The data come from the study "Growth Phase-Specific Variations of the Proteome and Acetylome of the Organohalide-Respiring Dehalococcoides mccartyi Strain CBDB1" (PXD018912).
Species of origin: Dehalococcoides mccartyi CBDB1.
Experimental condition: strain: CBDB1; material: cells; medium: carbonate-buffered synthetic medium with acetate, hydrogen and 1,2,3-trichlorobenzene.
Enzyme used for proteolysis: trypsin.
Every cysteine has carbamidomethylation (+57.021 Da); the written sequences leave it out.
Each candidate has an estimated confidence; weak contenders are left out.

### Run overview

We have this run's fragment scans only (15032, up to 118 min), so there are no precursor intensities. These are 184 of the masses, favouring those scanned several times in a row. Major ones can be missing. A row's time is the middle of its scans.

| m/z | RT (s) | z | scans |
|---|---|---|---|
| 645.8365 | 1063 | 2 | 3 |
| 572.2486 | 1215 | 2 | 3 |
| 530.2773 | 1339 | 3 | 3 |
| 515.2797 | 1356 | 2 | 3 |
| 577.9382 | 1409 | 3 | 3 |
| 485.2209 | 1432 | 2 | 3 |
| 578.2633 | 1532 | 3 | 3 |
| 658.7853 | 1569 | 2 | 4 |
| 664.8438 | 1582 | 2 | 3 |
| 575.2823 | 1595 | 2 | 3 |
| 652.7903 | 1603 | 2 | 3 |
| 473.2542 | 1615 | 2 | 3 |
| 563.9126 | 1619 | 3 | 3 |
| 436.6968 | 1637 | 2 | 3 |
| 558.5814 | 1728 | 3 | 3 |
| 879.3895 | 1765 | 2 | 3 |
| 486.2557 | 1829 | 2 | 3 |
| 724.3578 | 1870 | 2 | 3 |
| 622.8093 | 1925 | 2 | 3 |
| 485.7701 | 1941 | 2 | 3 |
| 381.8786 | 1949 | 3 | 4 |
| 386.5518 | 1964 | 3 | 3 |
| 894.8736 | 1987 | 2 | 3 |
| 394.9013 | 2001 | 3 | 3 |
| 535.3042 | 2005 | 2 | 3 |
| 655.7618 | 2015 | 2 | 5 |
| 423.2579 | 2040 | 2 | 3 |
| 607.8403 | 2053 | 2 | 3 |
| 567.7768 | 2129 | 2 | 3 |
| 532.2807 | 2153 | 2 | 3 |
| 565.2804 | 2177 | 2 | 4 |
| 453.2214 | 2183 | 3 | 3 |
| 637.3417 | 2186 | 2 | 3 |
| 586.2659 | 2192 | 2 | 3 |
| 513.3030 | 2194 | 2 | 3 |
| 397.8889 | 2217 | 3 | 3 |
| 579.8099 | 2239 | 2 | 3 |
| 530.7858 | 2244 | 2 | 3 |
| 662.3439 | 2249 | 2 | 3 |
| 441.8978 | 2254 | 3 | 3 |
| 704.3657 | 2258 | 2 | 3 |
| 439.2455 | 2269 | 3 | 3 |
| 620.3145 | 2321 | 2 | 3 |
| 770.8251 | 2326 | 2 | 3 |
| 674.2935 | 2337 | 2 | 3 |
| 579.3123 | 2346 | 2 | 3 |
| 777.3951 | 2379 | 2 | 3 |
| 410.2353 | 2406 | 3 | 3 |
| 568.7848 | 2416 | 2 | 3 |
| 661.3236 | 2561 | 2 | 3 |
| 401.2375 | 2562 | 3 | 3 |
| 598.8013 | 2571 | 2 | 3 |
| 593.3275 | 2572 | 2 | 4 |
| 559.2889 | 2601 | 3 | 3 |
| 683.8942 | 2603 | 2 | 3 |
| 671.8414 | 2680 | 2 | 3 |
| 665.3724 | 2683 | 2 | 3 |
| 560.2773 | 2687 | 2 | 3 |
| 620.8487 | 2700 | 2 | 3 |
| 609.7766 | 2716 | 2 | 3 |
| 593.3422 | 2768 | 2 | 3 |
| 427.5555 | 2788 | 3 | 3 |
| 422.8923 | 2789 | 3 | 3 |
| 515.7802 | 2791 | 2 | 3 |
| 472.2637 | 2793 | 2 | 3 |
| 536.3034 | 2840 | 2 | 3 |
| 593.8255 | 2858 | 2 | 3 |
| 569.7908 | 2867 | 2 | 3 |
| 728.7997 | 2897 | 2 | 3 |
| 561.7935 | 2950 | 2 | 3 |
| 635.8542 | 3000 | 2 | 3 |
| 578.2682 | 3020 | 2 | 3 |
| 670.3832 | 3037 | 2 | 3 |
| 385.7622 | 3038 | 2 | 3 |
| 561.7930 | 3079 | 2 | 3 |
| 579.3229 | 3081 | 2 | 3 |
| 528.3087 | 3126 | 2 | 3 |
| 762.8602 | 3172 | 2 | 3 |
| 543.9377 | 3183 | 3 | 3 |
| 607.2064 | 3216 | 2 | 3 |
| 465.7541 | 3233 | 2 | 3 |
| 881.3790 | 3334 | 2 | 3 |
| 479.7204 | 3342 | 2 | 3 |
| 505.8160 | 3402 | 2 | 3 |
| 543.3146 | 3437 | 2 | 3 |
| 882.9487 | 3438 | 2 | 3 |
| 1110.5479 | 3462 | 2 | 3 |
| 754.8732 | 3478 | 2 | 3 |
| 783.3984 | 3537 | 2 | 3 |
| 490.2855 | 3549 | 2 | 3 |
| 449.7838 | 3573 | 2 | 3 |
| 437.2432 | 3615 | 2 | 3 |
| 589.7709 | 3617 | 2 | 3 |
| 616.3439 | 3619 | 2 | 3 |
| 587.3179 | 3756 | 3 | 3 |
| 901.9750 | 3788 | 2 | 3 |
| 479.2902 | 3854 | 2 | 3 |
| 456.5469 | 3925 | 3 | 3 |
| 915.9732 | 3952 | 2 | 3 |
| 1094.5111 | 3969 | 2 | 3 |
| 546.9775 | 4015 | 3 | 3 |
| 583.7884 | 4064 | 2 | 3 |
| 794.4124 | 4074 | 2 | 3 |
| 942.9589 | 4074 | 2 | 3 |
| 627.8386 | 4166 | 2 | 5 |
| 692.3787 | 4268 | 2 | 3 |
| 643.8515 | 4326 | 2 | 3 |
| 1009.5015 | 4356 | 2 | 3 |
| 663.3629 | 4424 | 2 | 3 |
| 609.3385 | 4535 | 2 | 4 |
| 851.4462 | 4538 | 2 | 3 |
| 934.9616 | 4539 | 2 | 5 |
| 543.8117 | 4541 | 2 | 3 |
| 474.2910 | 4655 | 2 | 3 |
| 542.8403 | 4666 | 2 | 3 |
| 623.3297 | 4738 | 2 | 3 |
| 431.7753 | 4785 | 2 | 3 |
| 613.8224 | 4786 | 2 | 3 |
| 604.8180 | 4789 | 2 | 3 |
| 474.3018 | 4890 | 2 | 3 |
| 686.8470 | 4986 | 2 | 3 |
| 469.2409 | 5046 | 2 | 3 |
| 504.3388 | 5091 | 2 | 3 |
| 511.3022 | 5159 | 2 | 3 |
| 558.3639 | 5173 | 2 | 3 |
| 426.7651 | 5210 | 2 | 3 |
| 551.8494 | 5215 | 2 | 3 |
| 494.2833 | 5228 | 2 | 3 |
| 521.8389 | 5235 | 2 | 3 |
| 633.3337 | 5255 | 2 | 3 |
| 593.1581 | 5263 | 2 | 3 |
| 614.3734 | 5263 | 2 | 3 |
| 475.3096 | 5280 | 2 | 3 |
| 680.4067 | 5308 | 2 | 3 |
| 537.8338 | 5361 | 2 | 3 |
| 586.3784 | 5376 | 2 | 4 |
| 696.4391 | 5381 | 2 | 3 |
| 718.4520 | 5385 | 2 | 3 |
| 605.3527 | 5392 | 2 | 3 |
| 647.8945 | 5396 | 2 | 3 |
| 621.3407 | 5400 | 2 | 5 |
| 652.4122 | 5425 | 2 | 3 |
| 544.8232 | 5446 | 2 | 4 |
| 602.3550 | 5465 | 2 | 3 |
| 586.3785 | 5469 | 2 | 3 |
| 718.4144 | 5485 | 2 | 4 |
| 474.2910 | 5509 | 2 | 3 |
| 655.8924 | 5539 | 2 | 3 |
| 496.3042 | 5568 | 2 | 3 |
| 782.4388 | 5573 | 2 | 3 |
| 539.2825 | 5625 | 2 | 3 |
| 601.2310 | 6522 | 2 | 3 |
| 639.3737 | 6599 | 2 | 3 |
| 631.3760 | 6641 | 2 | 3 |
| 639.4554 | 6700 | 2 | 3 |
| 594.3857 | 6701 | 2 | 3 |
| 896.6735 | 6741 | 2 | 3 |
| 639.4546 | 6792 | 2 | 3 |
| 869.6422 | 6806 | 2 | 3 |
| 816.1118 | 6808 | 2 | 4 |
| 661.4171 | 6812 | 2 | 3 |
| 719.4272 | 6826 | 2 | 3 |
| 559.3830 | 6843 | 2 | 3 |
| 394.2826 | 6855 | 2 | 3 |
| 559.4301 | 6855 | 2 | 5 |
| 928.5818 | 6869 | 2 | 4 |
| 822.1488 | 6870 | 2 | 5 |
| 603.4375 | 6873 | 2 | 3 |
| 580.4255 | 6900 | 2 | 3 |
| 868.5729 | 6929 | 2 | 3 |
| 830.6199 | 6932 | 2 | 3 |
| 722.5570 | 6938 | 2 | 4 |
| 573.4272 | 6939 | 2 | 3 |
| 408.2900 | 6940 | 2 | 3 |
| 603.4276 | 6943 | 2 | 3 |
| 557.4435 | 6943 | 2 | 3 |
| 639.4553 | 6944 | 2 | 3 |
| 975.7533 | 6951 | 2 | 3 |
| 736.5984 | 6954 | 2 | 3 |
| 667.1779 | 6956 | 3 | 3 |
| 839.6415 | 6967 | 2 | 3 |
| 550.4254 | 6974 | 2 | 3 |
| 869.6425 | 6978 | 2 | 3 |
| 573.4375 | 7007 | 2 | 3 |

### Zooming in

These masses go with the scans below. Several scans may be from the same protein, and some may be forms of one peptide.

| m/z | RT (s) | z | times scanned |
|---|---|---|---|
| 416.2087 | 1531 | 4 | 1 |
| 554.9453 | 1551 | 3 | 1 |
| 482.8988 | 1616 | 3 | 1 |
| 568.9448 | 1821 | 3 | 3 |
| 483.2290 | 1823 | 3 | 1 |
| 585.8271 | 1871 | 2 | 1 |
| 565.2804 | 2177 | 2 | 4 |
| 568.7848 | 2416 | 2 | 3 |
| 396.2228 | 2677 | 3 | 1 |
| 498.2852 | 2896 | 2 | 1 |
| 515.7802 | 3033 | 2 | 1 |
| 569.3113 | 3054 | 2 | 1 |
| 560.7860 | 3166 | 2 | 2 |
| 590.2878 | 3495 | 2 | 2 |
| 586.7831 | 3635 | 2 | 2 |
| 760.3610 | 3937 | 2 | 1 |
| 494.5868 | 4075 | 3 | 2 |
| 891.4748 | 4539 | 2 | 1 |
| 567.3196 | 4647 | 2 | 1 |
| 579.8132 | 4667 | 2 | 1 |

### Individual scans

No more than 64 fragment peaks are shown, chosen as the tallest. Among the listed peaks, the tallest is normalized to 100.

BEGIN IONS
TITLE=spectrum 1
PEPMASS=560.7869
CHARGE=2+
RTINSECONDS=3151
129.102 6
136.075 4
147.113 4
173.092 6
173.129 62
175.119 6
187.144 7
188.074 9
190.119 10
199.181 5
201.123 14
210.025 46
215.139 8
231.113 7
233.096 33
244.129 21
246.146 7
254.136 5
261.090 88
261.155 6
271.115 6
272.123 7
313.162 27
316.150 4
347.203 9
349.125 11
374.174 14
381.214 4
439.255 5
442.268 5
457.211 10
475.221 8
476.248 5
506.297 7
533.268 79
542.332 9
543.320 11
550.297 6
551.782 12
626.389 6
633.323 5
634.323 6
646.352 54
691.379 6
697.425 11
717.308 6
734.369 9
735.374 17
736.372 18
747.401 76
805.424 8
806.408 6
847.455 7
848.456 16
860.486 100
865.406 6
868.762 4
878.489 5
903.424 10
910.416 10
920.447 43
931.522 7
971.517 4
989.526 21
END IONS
Candidates:
1. MELTLGEATR (near certain)
Protein: Uncharacterized protein (cbdbA1245, A0A916NZA8)
Fragment annotation: 173.092: int(AT), 175.119: y1, 187.144: int(LT-CO), 215.139: int(LT), 233.096: a2, 261.090: b2, 347.203: y3, 374.174: b3, 457.211: b4-H2O, 475.221: b4, 476.248: y4, 533.268: y5, 551.782: prec-H2O(2+), 646.352: y6, 747.401: y7, 860.486: y8, 971.517: y9-H2O, 989.526: y9

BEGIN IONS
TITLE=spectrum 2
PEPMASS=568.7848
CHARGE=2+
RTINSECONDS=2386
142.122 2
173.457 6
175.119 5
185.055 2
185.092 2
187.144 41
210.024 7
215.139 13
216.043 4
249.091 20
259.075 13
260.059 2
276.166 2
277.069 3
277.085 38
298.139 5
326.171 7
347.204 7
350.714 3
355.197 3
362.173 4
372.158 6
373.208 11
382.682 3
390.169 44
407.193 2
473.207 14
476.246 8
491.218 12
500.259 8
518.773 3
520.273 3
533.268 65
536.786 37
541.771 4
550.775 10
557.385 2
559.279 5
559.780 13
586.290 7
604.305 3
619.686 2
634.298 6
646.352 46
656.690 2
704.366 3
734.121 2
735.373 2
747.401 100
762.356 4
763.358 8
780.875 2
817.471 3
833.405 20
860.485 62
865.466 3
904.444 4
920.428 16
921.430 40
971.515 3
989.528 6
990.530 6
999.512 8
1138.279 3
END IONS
Relative to scan 1, the neutral mass is about 16.00 Da heavier. Recurring here: that scan's y1, y3, y4, y5, y6, y7, y8 and y9. Moved by the same mass: that scan's b2 to 277.085, b3 to 390.169, b4 to 491.218.
Candidates:
1. M[+15.9949]ELTLGEATR (near certain)
Protein: Uncharacterized protein (cbdbA1245, A0A916NZA8)
Fragment annotation: 175.119: y1, 249.091: a2, 259.075: b2-H2O, 276.166: y2, 277.085: b2, 326.171: b3-CH4SO, 347.204: y3, 362.173: a3, 372.158: b3-H2O, 390.169: b3, 473.207: b4-H2O, 476.246: y4, 491.218: b4, 533.268: y5, 536.786: prec-CH4SO(2+), 559.780: prec-H2O(2+), 586.290: b5-H2O, 604.305: b5, 646.352: y6, 747.401: y7, 860.485: y8, 971.515: y9-H2O, 989.528: y9, 990.530: y9 isotope
Probable co-eluting peptide: TLSAQDLACR, charge 2, m/z 567.78; its peaks: 215.139: b2, 373.208: b4, 634.298: y5, 762.356: y6, 920.428: y8

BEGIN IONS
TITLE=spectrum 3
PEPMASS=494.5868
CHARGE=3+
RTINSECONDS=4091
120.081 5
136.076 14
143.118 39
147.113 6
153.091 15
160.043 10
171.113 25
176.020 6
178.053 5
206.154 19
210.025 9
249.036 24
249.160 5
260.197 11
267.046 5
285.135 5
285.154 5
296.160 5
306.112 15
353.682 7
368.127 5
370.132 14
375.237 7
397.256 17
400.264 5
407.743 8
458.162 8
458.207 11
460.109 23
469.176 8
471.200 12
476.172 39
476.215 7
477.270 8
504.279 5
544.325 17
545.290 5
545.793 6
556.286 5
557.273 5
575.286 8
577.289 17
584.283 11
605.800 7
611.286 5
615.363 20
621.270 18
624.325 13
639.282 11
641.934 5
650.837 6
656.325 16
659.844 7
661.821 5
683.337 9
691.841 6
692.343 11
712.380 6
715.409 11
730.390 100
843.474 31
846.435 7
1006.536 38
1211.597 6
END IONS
Candidates:
1. VATGM[+15.9949]YIDAFHLK (near certain)
Protein: Uncharacterized protein (cbdbA1245, A0A916NZA8)
Fragment annotation: 120.081: Imm-F, 136.076: Imm-Y, 143.118: a2, 147.113: y1, 171.113: b2, 260.197: y2, 285.135: int(FH), 306.112: int(TGM[+15.9949]), 368.127: int(GM[+15.9949]Y), 397.256: y3, 458.207: b5-H2O, 469.176: int(TGM[+15.9949]Y), 471.200: int(DAFH), 476.215: b5, 544.325: y4, 545.290: y9-CH4SO(2+), 545.793: y9-CH4SO(2+) isotope, 575.286: b6-CH4SO, 577.289: y9(2+), 605.800: y10(2+), 611.286: a6, 615.363: y5, 621.270: b6-H2O, 624.325: y11-CH4SO(2+), 639.282: b6, 656.325: y11(2+), 659.844: y12-CH4SO(2+), 691.841: y12(2+), 712.380: y6-H2O, 730.390: y6, 843.474: y7, 1006.536: y8

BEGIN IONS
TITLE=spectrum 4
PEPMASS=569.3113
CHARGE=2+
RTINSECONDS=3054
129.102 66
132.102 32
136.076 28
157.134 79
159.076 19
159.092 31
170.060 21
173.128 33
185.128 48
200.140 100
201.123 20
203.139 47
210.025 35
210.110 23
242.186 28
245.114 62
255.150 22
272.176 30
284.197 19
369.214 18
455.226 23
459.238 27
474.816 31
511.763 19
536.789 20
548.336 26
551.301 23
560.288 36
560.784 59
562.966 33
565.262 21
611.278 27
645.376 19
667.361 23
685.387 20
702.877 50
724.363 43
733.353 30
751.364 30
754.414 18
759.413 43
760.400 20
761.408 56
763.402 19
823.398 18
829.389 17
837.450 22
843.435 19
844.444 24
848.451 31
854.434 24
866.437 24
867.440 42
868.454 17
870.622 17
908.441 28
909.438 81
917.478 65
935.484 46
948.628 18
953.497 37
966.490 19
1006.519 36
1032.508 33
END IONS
Candidates: unassigned

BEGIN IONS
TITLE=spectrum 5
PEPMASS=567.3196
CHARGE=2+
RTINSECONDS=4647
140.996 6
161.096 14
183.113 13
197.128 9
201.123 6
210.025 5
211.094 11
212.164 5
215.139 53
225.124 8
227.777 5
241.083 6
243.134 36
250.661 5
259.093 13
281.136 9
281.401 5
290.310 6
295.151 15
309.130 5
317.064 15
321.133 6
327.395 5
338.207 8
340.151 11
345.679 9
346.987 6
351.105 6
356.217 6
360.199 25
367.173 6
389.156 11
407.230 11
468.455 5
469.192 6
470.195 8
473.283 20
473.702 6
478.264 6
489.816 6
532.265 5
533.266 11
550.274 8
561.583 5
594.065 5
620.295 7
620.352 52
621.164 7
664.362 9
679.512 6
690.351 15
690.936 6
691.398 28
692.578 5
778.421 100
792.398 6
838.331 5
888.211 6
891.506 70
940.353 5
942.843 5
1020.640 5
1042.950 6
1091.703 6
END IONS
Candidates:
1. EIISAFLNAR (near certain)
Protein: Ribose-5-phosphate isomerase (rpiB, A0A916KM48)
Fragment annotation: 183.113: int(IS-H2O), 201.123: int(IS), 215.139: a2, 225.124: b2-H2O, 243.134: b2, 338.207: b3-H2O, 356.217: b3, 360.199: y3, 473.283: y4, 620.352: y5, 778.421: y7, 891.506: y8

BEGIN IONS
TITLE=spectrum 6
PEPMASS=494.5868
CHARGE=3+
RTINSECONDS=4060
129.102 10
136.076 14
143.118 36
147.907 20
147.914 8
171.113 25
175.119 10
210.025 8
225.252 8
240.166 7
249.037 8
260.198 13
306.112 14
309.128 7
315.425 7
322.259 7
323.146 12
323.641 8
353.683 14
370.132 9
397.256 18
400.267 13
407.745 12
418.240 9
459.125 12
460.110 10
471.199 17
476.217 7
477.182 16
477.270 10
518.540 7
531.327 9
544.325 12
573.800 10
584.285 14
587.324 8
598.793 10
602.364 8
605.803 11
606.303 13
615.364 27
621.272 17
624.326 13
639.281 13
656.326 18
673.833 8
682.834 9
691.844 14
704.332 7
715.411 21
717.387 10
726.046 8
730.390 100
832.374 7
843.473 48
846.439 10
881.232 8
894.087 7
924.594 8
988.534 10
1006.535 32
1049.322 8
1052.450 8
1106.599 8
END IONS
The same precursor as scan 3. Recurring here: scan 3's y4, y5, y6, y7, y8, y10(2+), y11(2+) and y12(2+).
Candidates:
1. VATGM[+15.9949]YIDAFHLK (near certain)
Protein: Uncharacterized protein (cbdbA1245, A0A916NZA8)
Fragment annotation: 129.102: y1-H2O, 136.076: Imm-Y, 143.118: a2, 171.113: b2, 260.198: y2, 306.112: int(TGM[+15.9949]), 397.256: y3, 471.199: int(DAFH), 476.217: b5, 544.325: y4, 573.800: y10-CH4SO(2+), 605.803: y10(2+), 606.303: y10(2+) isotope, 615.364: y5, 621.272: b6-H2O, 624.326: y11-CH4SO(2+), 639.281: b6, 656.326: y11(2+), 682.834: y12-H2O(2+), 691.844: y12(2+), 730.390: y6, 843.473: y7, 988.534: y8-H2O, 1006.535: y8

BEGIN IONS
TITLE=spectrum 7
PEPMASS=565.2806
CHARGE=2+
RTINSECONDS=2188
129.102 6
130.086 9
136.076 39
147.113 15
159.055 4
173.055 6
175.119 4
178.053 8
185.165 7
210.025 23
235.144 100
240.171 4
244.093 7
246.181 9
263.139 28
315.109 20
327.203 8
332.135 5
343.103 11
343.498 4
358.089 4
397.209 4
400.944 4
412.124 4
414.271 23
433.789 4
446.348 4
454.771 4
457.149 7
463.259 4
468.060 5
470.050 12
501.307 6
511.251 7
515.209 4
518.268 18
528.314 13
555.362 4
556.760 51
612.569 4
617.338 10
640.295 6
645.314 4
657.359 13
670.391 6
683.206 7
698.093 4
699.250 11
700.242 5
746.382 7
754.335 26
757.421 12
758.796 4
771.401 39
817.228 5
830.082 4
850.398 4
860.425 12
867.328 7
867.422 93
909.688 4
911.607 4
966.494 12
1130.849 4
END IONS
Candidates:
1. YVLNENYSK (near certain)
Protein: Uncharacterized protein (cbdbA1245, A0A916NZA8)
Fragment annotation: 129.102: y1-H2O, 130.086: y1-NH3, 136.076: Imm-Y, 147.113: y1, 235.144: a2, 244.093: int(NE), 263.139: b2, 327.203: int(VLN), 397.209: y3, 511.251: y4, 640.295: y5, 754.335: y6, 850.398: y7-NH3, 867.422: y7, 966.494: y8

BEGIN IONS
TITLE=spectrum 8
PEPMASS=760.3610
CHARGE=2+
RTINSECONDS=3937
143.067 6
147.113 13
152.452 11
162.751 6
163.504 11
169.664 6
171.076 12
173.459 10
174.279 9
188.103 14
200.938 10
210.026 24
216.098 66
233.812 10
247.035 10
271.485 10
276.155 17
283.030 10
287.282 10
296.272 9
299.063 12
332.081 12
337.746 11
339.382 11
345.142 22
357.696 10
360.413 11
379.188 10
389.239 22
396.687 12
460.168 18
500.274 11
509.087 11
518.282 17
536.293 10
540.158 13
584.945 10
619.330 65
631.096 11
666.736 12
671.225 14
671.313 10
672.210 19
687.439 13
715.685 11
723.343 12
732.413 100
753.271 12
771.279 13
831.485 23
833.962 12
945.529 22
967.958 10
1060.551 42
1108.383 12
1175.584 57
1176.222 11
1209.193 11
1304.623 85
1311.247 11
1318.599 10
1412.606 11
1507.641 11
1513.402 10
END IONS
Candidates:
1. TNEDDNVLTELEK (near certain)
Protein: DUF2089 domain-containing protein (cbdbA567, A0A916KM51)
Fragment annotation: 147.113: y1, 188.103: a2, 216.098: b2, 276.155: y2, 345.142: b3, 389.239: y3, 460.168: b4, 500.274: y4-H2O, 518.282: y4, 619.330: y5, 671.225: b6-H2O, 672.210: b6-NH3, 732.413: y6, 771.279: b7-NH3, 831.485: y7, 945.529: y8, 1060.551: y9, 1175.584: y10, 1304.623: y11

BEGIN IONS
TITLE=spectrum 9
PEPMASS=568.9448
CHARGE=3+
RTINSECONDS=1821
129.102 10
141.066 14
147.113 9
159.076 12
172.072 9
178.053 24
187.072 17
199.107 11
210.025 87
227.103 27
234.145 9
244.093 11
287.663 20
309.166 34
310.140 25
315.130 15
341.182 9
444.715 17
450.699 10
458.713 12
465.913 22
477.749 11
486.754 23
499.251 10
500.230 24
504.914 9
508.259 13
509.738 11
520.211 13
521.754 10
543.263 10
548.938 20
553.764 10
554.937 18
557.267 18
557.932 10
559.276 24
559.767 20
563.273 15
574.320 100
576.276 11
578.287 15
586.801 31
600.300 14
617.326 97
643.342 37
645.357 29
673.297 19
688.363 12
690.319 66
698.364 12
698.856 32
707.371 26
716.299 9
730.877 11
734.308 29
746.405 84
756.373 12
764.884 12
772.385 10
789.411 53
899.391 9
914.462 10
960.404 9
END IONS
Candidates:
1. NGEKFNPETAPDK[+43.0058]SK (very likely)
Protein: Uncharacterized protein (cbdbA1245, A0A916NZA8)
Fragment annotation: 129.102: y1-H2O, 147.113: y1, 172.072: b2, 234.145: y2, 309.166: y5(2+), 458.713: b8(2+), 499.251: y9-H2O(2+), 500.230: b9-H2O(2+), 508.259: y9(2+), 563.273: prec-NH3(3+), 576.276: b5, 600.300: y5-NH3, 617.326: y5, 673.297: b6-NH3, 688.363: y6, 690.319: b6, 772.385: y7-NH3, 789.411: y7, 899.391: b8-NH3

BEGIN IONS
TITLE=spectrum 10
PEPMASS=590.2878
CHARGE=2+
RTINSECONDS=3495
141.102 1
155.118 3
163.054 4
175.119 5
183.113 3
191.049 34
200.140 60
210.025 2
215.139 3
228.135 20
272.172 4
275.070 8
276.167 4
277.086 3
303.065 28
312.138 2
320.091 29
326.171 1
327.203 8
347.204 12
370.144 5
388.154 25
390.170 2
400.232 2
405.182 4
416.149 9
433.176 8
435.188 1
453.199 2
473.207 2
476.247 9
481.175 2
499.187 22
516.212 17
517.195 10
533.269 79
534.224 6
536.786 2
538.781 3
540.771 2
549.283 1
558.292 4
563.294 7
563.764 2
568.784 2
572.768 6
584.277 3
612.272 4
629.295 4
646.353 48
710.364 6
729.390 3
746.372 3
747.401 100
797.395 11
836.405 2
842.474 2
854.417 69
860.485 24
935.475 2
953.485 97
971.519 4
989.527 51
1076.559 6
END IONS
Against scan 2, this peptide measures about 43.01 Da heavier. The peaks in common include that scan's y2, y3, y4, y5, y6, y7, y8 and y9. Moved by the same mass: scan 2's b2 to 320.091, b3 to 433.176, b4 to 534.224.
Candidates:
1. [+43.0058]-M[+15.9949]ELTLGEATR (very likely)
Protein: Uncharacterized protein (cbdbA1245, A0A916NZA8)
Fragment annotation: 163.054: a1, 175.119: y1, 191.049: b1, 215.139: int(LT), 276.167: y2, 320.091: b2, 347.204: y3, 405.182: a3, 433.176: b3, 476.247: y4, 516.212: b4-H2O, 533.269: y5, 534.224: b4, 558.292: prec-CH4SO(2+), 629.295: b5-H2O, 646.353: y6, 729.390: y7-H2O, 747.401: y7, 842.474: y8-H2O, 860.485: y8, 971.519: y9-H2O, 989.527: y9

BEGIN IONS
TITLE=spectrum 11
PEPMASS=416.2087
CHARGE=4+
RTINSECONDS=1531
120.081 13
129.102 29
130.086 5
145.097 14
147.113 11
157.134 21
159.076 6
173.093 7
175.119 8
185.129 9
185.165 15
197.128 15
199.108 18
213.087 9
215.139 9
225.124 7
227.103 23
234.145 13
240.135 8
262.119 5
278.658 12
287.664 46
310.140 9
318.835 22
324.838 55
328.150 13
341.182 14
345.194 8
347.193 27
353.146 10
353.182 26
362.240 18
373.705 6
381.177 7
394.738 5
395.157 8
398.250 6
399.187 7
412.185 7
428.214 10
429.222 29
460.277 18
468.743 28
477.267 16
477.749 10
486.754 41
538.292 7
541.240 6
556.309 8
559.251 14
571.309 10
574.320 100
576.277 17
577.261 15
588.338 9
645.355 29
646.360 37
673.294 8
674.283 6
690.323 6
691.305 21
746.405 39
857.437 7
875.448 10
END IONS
Against scan 9, this peptide measures about 43.01 Da lighter. The peaks in common include scan 9's b5, b6, y1 and y2. Shifted by that mass, divided by the ion's charge: scan 9's y5 to 574.320, y5(2+) to 287.664, y6 to 645.355, y7 to 746.405, y9(2+) to 486.754.
Candidates:
1. NGEKFNPETAPDKSK (near certain)
Protein: Uncharacterized protein (cbdbA1245, A0A916NZA8)
Fragment annotation: 120.081: Imm-F, 129.102: y1-H2O, 130.086: y1-NH3, 145.097: int(TA-CO), 147.113: y1, 173.093: int(TA), 199.108: int(PE-CO), 213.087: int(PD), 227.103: int(PE), 234.145: y2, 262.119: int(FN), 278.658: y5-H2O(2+), 287.664: y5(2+), 310.140: int(PET-H2O), 324.838: y9(3+), 328.150: int(PET), 341.182: y12(4+), 362.240: y3, 373.705: y7(2+), 399.187: int(PETA), 412.185: b4-NH3, 428.214: int(PDKS), 429.222: y8-H2O(2+), 477.267: y4, 477.749: y9-H2O(2+), 486.754: y9(2+), 556.309: y5-H2O, 559.251: b5-NH3, 574.320: y5, 576.277: b5, 645.355: y6, 673.294: b6-NH3, 690.323: b6, 746.405: y7, 857.437: y8-H2O, 875.448: y8

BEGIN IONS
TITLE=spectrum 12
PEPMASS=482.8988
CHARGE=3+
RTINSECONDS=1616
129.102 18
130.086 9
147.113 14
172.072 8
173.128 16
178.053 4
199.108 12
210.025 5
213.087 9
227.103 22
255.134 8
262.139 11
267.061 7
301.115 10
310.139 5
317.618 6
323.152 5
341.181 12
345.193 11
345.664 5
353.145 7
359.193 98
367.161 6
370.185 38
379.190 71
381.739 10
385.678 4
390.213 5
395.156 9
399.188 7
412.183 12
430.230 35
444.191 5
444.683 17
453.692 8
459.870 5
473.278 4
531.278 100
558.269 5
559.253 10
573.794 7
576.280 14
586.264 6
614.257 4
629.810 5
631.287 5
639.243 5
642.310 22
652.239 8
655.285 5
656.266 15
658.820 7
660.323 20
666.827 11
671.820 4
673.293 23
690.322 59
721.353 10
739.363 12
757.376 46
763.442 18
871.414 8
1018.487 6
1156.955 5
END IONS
Relative to scan 11, the neutral mass is about 215.13 Da lighter. The peaks in common include scan 11's b5, b6 and y1. Shifted by that mass: that scan's y4 to 262.139 (y2 here), y5 to 359.193 (y3 here), y6 to 430.230 (y4 here), y7 to 531.278 (y5 here), y8 to 660.323 (y6 here).
Candidates:
1. NGEKFNPETAPDK (near certain)
Protein: Uncharacterized protein (cbdbA1245, A0A916NZA8)
Fragment annotation: 129.102: y1-H2O, 130.086: y1-NH3, 147.113: y1, 172.072: b2, 199.108: int(PE-CO), 213.087: int(PD), 227.103: int(PE), 262.139: y2, 301.115: b3, 341.181: y3-H2O, 345.664: b6(2+), 359.193: y3, 370.185: y7-H2O(2+), 379.190: y7(2+), 385.678: b7-NH3(2+), 390.213: int(KFN), 399.188: int(PETA), 412.183: b4-NH3, 430.230: y4, 531.278: y5, 558.269: b5-H2O, 559.253: b5-NH3, 573.794: y10(2+), 576.280: b5, 642.310: y6-H2O, 660.323: y6, 666.827: y12(2+), 673.293: b6-NH3, 690.322: b6, 739.363: y7-H2O, 757.376: y7, 871.414: y8, 1018.487: y9

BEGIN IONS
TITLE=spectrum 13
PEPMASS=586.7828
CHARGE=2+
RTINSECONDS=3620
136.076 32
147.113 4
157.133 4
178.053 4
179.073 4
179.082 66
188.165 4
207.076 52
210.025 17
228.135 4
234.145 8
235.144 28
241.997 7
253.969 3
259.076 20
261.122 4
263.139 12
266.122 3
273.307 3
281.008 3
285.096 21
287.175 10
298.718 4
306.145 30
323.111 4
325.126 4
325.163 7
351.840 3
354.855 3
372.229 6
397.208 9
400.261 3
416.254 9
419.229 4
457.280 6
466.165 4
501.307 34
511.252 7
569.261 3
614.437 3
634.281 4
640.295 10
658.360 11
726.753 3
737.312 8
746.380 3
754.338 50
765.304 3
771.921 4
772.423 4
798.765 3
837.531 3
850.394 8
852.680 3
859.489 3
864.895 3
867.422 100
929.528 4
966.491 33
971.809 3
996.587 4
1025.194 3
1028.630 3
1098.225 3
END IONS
Relative to scan 7, this peptide measures about 43.00 Da heavier. Recurring here: scan 7's y1, y3, y4, y5, y6, y7 and y8. Shifted by that mass: scan 7's b2 to 306.145.
Candidates:
1. [+43.0058]-YVLNENYSK (very likely)
Protein: Uncharacterized protein (cbdbA1245, A0A916NZA8)
Fragment annotation: 136.076: Imm-Y, 147.113: y1, 179.082: a1, 207.076: b1, 228.135: int(LN), 234.145: y2, 306.145: b2, 397.208: y3, 419.229: b3, 511.252: y4, 640.295: y5, 737.312: y6-NH3, 754.338: y6, 850.394: y7-NH3, 867.422: y7, 966.491: y8

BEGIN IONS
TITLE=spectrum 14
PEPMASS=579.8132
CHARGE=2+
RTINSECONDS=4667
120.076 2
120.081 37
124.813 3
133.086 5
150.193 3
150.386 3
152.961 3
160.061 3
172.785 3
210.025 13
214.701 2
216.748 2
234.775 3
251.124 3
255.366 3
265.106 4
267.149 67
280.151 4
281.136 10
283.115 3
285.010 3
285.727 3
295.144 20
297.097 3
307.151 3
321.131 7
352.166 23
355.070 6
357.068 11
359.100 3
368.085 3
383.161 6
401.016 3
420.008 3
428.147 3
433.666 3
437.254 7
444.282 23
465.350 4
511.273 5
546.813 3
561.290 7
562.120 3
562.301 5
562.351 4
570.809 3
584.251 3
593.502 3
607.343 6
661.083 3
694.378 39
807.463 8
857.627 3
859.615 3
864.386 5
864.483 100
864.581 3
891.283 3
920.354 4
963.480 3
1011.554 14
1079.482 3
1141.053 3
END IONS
Candidates:
1. FFGISYPTVK (near certain)
Protein: DUF2089 domain-containing protein (cbdbA567, A0A916KM51)
Fragment annotation: 120.081: Imm-F, 267.149: a2, 295.144: b2, 352.166: b3, 444.282: y4, 570.809: prec-H2O(2+), 607.343: y5, 694.378: y6, 807.463: y7, 864.483: y8, 1011.554: y9

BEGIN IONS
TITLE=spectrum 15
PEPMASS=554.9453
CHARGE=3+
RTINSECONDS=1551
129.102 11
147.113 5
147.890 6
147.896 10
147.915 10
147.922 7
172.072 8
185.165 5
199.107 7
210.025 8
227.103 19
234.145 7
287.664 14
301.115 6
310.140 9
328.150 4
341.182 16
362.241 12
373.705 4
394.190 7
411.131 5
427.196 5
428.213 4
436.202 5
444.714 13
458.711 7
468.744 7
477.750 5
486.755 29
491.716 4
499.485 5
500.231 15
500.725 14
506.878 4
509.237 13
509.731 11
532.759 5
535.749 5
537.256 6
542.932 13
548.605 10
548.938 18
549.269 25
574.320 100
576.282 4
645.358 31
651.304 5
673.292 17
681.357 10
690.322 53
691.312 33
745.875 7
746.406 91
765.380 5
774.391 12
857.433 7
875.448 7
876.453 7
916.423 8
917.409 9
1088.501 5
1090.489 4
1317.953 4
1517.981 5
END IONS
Candidates:
1. NGEKFNPETAPDKSK as its M+1 isotope (near certain)
Protein: Uncharacterized protein (cbdbA1245, A0A916NZA8)
Fragment annotation: 129.102: y1-H2O, 147.113: y1, 172.072: b2, 199.107: int(PE-CO), 227.103: int(PE), 234.145: y2, 287.664: y5(2+), 301.115: b3, 310.140: int(PET-H2O), 328.150: int(PET), 341.182: int(PDK), 362.241: y3, 373.705: y7(2+), 394.190: b7(2+), 428.213: int(PDKS), 458.711: b8(2+), 477.750: y9-H2O(2+), 486.755: y9(2+), 500.231: b9-H2O(2+), 500.725: b9-NH3(2+), 509.237: b9(2+), 535.749: b10-H2O(2+), 548.605: prec-H2O(3+), 548.938: prec-NH3(3+), 549.269: prec-NH3(3+) isotope, 574.320: y5, 576.282: b5, 645.358: y6, 673.292: b6-NH3, 681.357: y12(2+), 690.322: b6, 745.875: y13(2+), 746.406: y7, 765.380: y14-H2O(2+), 774.391: y14(2+), 857.433: y8-H2O, 875.448: y8, 876.453: y8 isotope, 916.423: b8, 1088.501: b10

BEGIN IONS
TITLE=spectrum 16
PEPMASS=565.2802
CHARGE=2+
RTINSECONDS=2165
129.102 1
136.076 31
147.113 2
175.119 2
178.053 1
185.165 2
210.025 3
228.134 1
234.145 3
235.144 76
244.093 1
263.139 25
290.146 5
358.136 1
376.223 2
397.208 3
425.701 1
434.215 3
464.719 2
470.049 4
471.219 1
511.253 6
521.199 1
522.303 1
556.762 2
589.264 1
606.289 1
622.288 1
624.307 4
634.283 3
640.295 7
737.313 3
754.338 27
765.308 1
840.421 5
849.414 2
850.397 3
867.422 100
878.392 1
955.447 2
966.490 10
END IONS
Same precursor as scan 7 and at about the same time. Recurring here: scan 7's b2, y1, y3, y4, y5, y6, y7 and y8.
Candidates:
1. YVLNENYSK (near certain)
Protein: Uncharacterized protein (cbdbA1245, A0A916NZA8)
Fragment annotation: 129.102: y1-H2O, 136.076: Imm-Y, 147.113: y1, 228.134: int(LN), 234.145: y2, 235.144: a2, 244.093: int(NE), 263.139: b2, 358.136: int(NEN), 376.223: b3, 397.208: y3, 425.701: y7-NH3(2+), 434.215: y7(2+), 471.219: int(LNEN), 511.253: y4, 521.199: int(NENY), 556.762: prec-NH3(2+), 622.288: y5-H2O, 640.295: y5, 737.313: y6-NH3, 754.338: y6, 849.414: y7-H2O, 850.397: y7-NH3, 867.422: y7, 966.490: y8

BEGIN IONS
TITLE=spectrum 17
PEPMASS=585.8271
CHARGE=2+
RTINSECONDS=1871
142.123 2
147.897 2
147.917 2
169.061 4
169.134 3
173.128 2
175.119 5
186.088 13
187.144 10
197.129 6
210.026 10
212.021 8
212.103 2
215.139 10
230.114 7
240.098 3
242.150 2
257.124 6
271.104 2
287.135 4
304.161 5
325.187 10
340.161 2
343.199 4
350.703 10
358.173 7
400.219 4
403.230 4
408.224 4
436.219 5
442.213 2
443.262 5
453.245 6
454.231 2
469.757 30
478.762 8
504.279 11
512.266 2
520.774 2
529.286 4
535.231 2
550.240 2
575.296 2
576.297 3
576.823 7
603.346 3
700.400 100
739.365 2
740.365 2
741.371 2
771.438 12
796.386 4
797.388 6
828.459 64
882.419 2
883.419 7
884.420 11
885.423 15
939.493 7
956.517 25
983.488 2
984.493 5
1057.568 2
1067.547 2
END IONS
Candidates:
1. LTQGAPVTVER (near certain)
Protein: DUF2089 domain-containing protein (cbdbA567, A0A916KM51)
Fragment annotation: 175.119: y1, 186.088: int(QG), 187.144: a2, 197.129: b2-H2O, 212.103: int(TQ-H2O), 215.139: b2, 230.114: int(TQ), 257.124: int(QGA), 287.135: y2-NH3, 304.161: y2, 325.187: b3-H2O, 343.199: b3, 350.703: y6(2+), 358.173: int(TQGA), 400.219: b4, 403.230: y3, 453.245: b5-H2O, 454.231: b5-NH3, 469.757: y9-H2O(2+), 478.762: y9(2+), 504.279: y4, 520.774: y10-NH3(2+), 529.286: y10(2+), 576.823: prec-H2O(2+), 603.346: y5, 700.400: y6, 771.438: y7, 828.459: y8, 939.493: y9-NH3, 956.517: y9, 1057.568: y10

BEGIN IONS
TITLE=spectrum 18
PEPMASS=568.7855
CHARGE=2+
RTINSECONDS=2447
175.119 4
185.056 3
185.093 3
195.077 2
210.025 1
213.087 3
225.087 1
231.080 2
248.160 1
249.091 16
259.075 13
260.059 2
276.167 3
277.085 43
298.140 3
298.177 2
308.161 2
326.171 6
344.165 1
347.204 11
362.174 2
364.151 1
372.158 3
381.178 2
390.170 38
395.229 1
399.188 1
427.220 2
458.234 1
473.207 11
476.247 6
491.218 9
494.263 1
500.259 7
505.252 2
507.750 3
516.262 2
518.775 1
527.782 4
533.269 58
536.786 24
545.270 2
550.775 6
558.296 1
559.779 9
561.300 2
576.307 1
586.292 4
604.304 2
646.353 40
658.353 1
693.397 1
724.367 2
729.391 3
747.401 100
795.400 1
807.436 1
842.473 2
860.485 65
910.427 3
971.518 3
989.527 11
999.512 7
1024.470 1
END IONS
The same precursor as scan 2. Recurring here: that scan's y2, y3, y4, y5, y6, y7, y8 and y9.
Candidates:
1. M[+15.9949]ELTLGEATR (near certain)
Protein: Uncharacterized protein (cbdbA1245, A0A916NZA8)
Fragment annotation: 175.119: y1, 213.087: b2-CH4SO, 249.091: a2, 259.075: b2-H2O, 276.167: y2, 277.085: b2, 326.171: b3-CH4SO, 347.204: y3, 362.174: a3, 372.158: b3-H2O, 390.170: b3, 427.220: b4-CH4SO, 458.234: y4-H2O, 473.207: b4-H2O, 476.247: y4, 491.218: b4, 533.269: y5, 536.786: prec-CH4SO(2+), 559.779: prec-H2O(2+), 576.307: a5, 586.292: b5-H2O, 604.304: b5, 646.353: y6, 729.391: y7-H2O, 747.401: y7, 842.473: y8-H2O, 860.485: y8, 971.518: y9-H2O, 989.527: y9

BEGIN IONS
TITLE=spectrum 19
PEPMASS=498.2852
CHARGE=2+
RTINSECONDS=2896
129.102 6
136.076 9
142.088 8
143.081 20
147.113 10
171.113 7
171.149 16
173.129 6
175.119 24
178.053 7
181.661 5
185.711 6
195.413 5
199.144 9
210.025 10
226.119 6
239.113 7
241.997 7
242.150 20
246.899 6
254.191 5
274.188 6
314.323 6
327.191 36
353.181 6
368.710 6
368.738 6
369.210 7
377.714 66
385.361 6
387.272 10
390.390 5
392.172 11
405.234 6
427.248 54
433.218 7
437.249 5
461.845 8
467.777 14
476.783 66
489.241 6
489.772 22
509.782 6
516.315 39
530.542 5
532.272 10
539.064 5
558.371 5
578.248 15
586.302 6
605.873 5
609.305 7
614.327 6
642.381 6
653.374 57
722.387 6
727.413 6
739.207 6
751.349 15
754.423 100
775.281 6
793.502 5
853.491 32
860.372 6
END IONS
Candidates:
1. [+43.0058]-VVTHELVR (very likely)
Protein: Flavin-dependent thymidylate synthase (thyX, A0A916KN45)
Fragment annotation: 143.081: b1, 175.119: y1, 239.113: int(TH), 242.150: b2, 274.188: y2, 327.191: y5(2+), 368.710: y6-H2O(2+), 377.714: y6(2+), 387.272: y3, 427.248: y7(2+), 489.772: prec-NH3(2+), 516.315: y4, 609.305: b5, 653.374: y5, 722.387: b6, 754.423: y6, 853.491: y7

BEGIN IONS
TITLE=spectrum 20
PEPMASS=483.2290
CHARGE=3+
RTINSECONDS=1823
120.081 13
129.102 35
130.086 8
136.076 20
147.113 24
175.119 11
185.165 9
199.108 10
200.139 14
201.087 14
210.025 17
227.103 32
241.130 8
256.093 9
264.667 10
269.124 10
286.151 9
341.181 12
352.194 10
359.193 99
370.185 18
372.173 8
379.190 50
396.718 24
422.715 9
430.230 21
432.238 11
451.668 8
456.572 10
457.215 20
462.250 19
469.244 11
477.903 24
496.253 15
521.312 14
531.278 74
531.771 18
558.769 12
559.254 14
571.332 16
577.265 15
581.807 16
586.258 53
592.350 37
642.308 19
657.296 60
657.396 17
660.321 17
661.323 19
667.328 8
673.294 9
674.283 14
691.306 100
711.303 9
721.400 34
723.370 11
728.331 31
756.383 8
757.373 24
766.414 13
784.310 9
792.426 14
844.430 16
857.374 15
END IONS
Compared with scan 12, this peptide measures about 0.99 Da heavier. Shared peaks include that scan's y1, y3, y4, y5, y6, y7 and y7(2+). Shifted by that mass: scan 12's b5 to 577.265, b6 to 691.306.
Candidates:
1. N[+0.9840]GEKFNPETAPDK (very likely)
Protein: Uncharacterized protein (cbdbA1245, A0A916NZA8)
Fragment annotation: 120.081: Imm-F, 129.102: y1-H2O, 130.086: y1-NH3, 147.113: y1, 341.181: y3-H2O, 359.193: y3, 370.185: y7-H2O(2+), 379.190: y7(2+), 430.230: y4, 531.278: y5, 559.254: b5-H2O, 577.265: b5, 642.308: y6-H2O, 660.321: y6, 673.294: b6-H2O, 674.283: b6-NH3, 691.306: b6, 757.373: y7

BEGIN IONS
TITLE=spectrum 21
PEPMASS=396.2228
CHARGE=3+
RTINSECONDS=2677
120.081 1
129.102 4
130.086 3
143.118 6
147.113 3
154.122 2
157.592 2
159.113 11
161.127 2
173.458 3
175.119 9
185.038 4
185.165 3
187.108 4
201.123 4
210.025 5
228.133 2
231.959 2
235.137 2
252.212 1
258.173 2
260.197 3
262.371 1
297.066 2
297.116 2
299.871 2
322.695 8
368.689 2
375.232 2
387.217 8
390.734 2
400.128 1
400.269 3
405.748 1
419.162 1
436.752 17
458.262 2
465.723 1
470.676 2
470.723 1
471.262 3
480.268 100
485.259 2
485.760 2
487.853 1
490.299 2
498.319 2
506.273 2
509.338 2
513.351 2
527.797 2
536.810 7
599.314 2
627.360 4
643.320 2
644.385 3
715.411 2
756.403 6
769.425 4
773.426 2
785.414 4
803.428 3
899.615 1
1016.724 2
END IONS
Candidates:
1. GGISVEEALRR (near certain)
Protein: DUF2089 domain-containing protein (cbdbA567, A0A916KM51)
Fragment annotation: 159.113: int(SV-CO), 175.119: y1, 187.108: int(SV), 201.123: int(IS), 228.133: b3, 258.173: y4(2+), 322.695: y5(2+), 387.217: y6(2+), 436.752: y7(2+), 471.262: y8-H2O(2+), 480.268: y8(2+), 498.319: y4-NH3, 536.810: y9(2+), 627.360: y5-NH3, 644.385: y5, 756.403: y6-NH3, 773.426: y6

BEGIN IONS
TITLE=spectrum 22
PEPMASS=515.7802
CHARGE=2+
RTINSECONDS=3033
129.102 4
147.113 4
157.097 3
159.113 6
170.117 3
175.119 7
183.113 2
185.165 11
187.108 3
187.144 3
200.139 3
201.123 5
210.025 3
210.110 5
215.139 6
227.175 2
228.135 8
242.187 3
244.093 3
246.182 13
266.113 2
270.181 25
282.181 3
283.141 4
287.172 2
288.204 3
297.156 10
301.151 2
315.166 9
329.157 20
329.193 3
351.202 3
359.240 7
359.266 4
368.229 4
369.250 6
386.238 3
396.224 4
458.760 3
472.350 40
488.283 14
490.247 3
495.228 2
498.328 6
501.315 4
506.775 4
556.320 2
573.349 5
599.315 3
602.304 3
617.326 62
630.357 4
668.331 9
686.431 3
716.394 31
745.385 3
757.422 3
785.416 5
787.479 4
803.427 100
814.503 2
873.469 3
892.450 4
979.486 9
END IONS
Against scan 21, this peptide measures about 156.10 Da lighter. Shared peaks include that scan's b3 and y1. Shifted by that mass, divided by the ion's charge: scan 21's y5 to 488.283 (y4 here), y6 to 617.326 (y5 here), y9(2+) to 458.760 (y8(2+) here).
Candidates:
1. GGISVEEALR (near certain)
Protein: DUF2089 domain-containing protein (cbdbA567, A0A916KM51)
Fragment annotation: 159.113: int(SV-CO), 175.119: y1, 183.113: int(IS-H2O), 187.108: int(SV), 200.139: a3, 201.123: int(IS), 228.135: b3, 287.172: a4, 288.204: y2, 297.156: b4-H2O, 315.166: b4, 359.240: y3, 396.224: b5-H2O, 458.760: y8(2+), 488.283: y4, 506.775: prec-H2O(2+), 599.315: y5-H2O, 617.326: y5, 716.394: y6, 785.416: y7-H2O, 803.427: y7
Probable co-eluting peptide: VIDQLSFDEPKTR, charge 3, m/z 516.61; its peaks: 501.315: y4, 630.357: y5, 745.385: y6, 892.450: y7, 979.486: y8

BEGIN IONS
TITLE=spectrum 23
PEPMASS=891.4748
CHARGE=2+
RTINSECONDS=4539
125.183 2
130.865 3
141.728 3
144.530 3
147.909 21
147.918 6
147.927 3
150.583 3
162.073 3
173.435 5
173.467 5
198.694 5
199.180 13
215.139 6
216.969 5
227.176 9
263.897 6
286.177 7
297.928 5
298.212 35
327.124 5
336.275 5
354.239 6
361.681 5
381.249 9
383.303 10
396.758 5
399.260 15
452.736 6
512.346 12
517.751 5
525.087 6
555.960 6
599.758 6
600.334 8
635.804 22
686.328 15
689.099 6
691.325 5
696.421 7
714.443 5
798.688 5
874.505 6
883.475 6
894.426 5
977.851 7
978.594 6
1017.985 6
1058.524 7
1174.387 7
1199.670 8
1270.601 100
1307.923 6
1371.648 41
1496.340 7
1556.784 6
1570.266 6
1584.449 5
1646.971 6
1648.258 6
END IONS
Candidates:
1. LLAITPDAENLAEQAGR (likely)
Protein: Flavin-dependent thymidylate synthase (thyX, A0A916KN45), if the peptide is right
Fragment annotation: 199.180: a2, 215.139: int(IT), 227.176: b2, 286.177: int(AIT), 298.212: b3, 399.260: int(LAIT), 512.346: b5, 635.804: y12(2+), 686.328: y13(2+), 1058.524: y10, 1270.601: y12, 1371.648: y13

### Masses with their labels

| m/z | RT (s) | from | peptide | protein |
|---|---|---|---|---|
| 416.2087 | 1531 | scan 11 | NGEKFNPETAPDKSK | Uncharacterized protein (A0A916NZA8) |
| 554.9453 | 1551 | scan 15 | NGEKFNPETAPDKSK as its M+1 isotope | Uncharacterized protein (A0A916NZA8) |
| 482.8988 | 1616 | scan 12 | NGEKFNPETAPDK | Uncharacterized protein (A0A916NZA8) |
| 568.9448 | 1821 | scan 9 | NGEKFNPETAPDK[+43.0058]SK | Uncharacterized protein (A0A916NZA8) |
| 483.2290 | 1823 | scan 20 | N[+0.9840]GEKFNPETAPDK | Uncharacterized protein (A0A916NZA8) |
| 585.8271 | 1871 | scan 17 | LTQGAPVTVER | cbdbA567 |
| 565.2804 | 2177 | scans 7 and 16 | YVLNENYSK | Uncharacterized protein (A0A916NZA8) |
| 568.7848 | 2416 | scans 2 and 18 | M[+15.9949]ELTLGEATR | Uncharacterized protein (A0A916NZA8) |
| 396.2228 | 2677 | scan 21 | GGISVEEALRR | cbdbA567 |
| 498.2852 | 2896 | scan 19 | [+43.0058]-VVTHELVR | thyX |
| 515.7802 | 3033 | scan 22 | GGISVEEALR | cbdbA567 |
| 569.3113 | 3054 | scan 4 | not assigned | - |
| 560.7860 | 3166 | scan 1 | MELTLGEATR | Uncharacterized protein (A0A916NZA8) |
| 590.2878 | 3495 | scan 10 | [+43.0058]-M[+15.9949]ELTLGEATR | Uncharacterized protein (A0A916NZA8) |
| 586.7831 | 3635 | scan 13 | [+43.0058]-YVLNENYSK | Uncharacterized protein (A0A916NZA8) |
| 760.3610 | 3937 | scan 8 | TNEDDNVLTELEK | cbdbA567 |
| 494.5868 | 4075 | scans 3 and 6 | VATGM[+15.9949]YIDAFHLK | Uncharacterized protein (A0A916NZA8) |
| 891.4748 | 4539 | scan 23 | LLAITPDAENLAEQAGR (uncertain) | thyX, if the peptide is right |
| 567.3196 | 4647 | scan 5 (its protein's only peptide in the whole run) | EIISAFLNAR | rpiB (rests on one peptide) |
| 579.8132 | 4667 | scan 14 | FFGISYPTVK | cbdbA567 |

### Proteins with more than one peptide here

- Scans 1, 2, 3, 6, 7, 9, 10, 11, 12, 13, 15, 16, 18 and 20: 5 peptides of Uncharacterized protein (cbdbA1245, A0A916NZA8). These scans cover residues 1-47 of its 115 residues.
- Scans 8, 14, 17, 21 and 22: 5 peptides of DUF2089 domain-containing protein (cbdbA567, A0A916KM51). These scans cover residues 11-21, 67-76 and 98-121 of its 124 residues.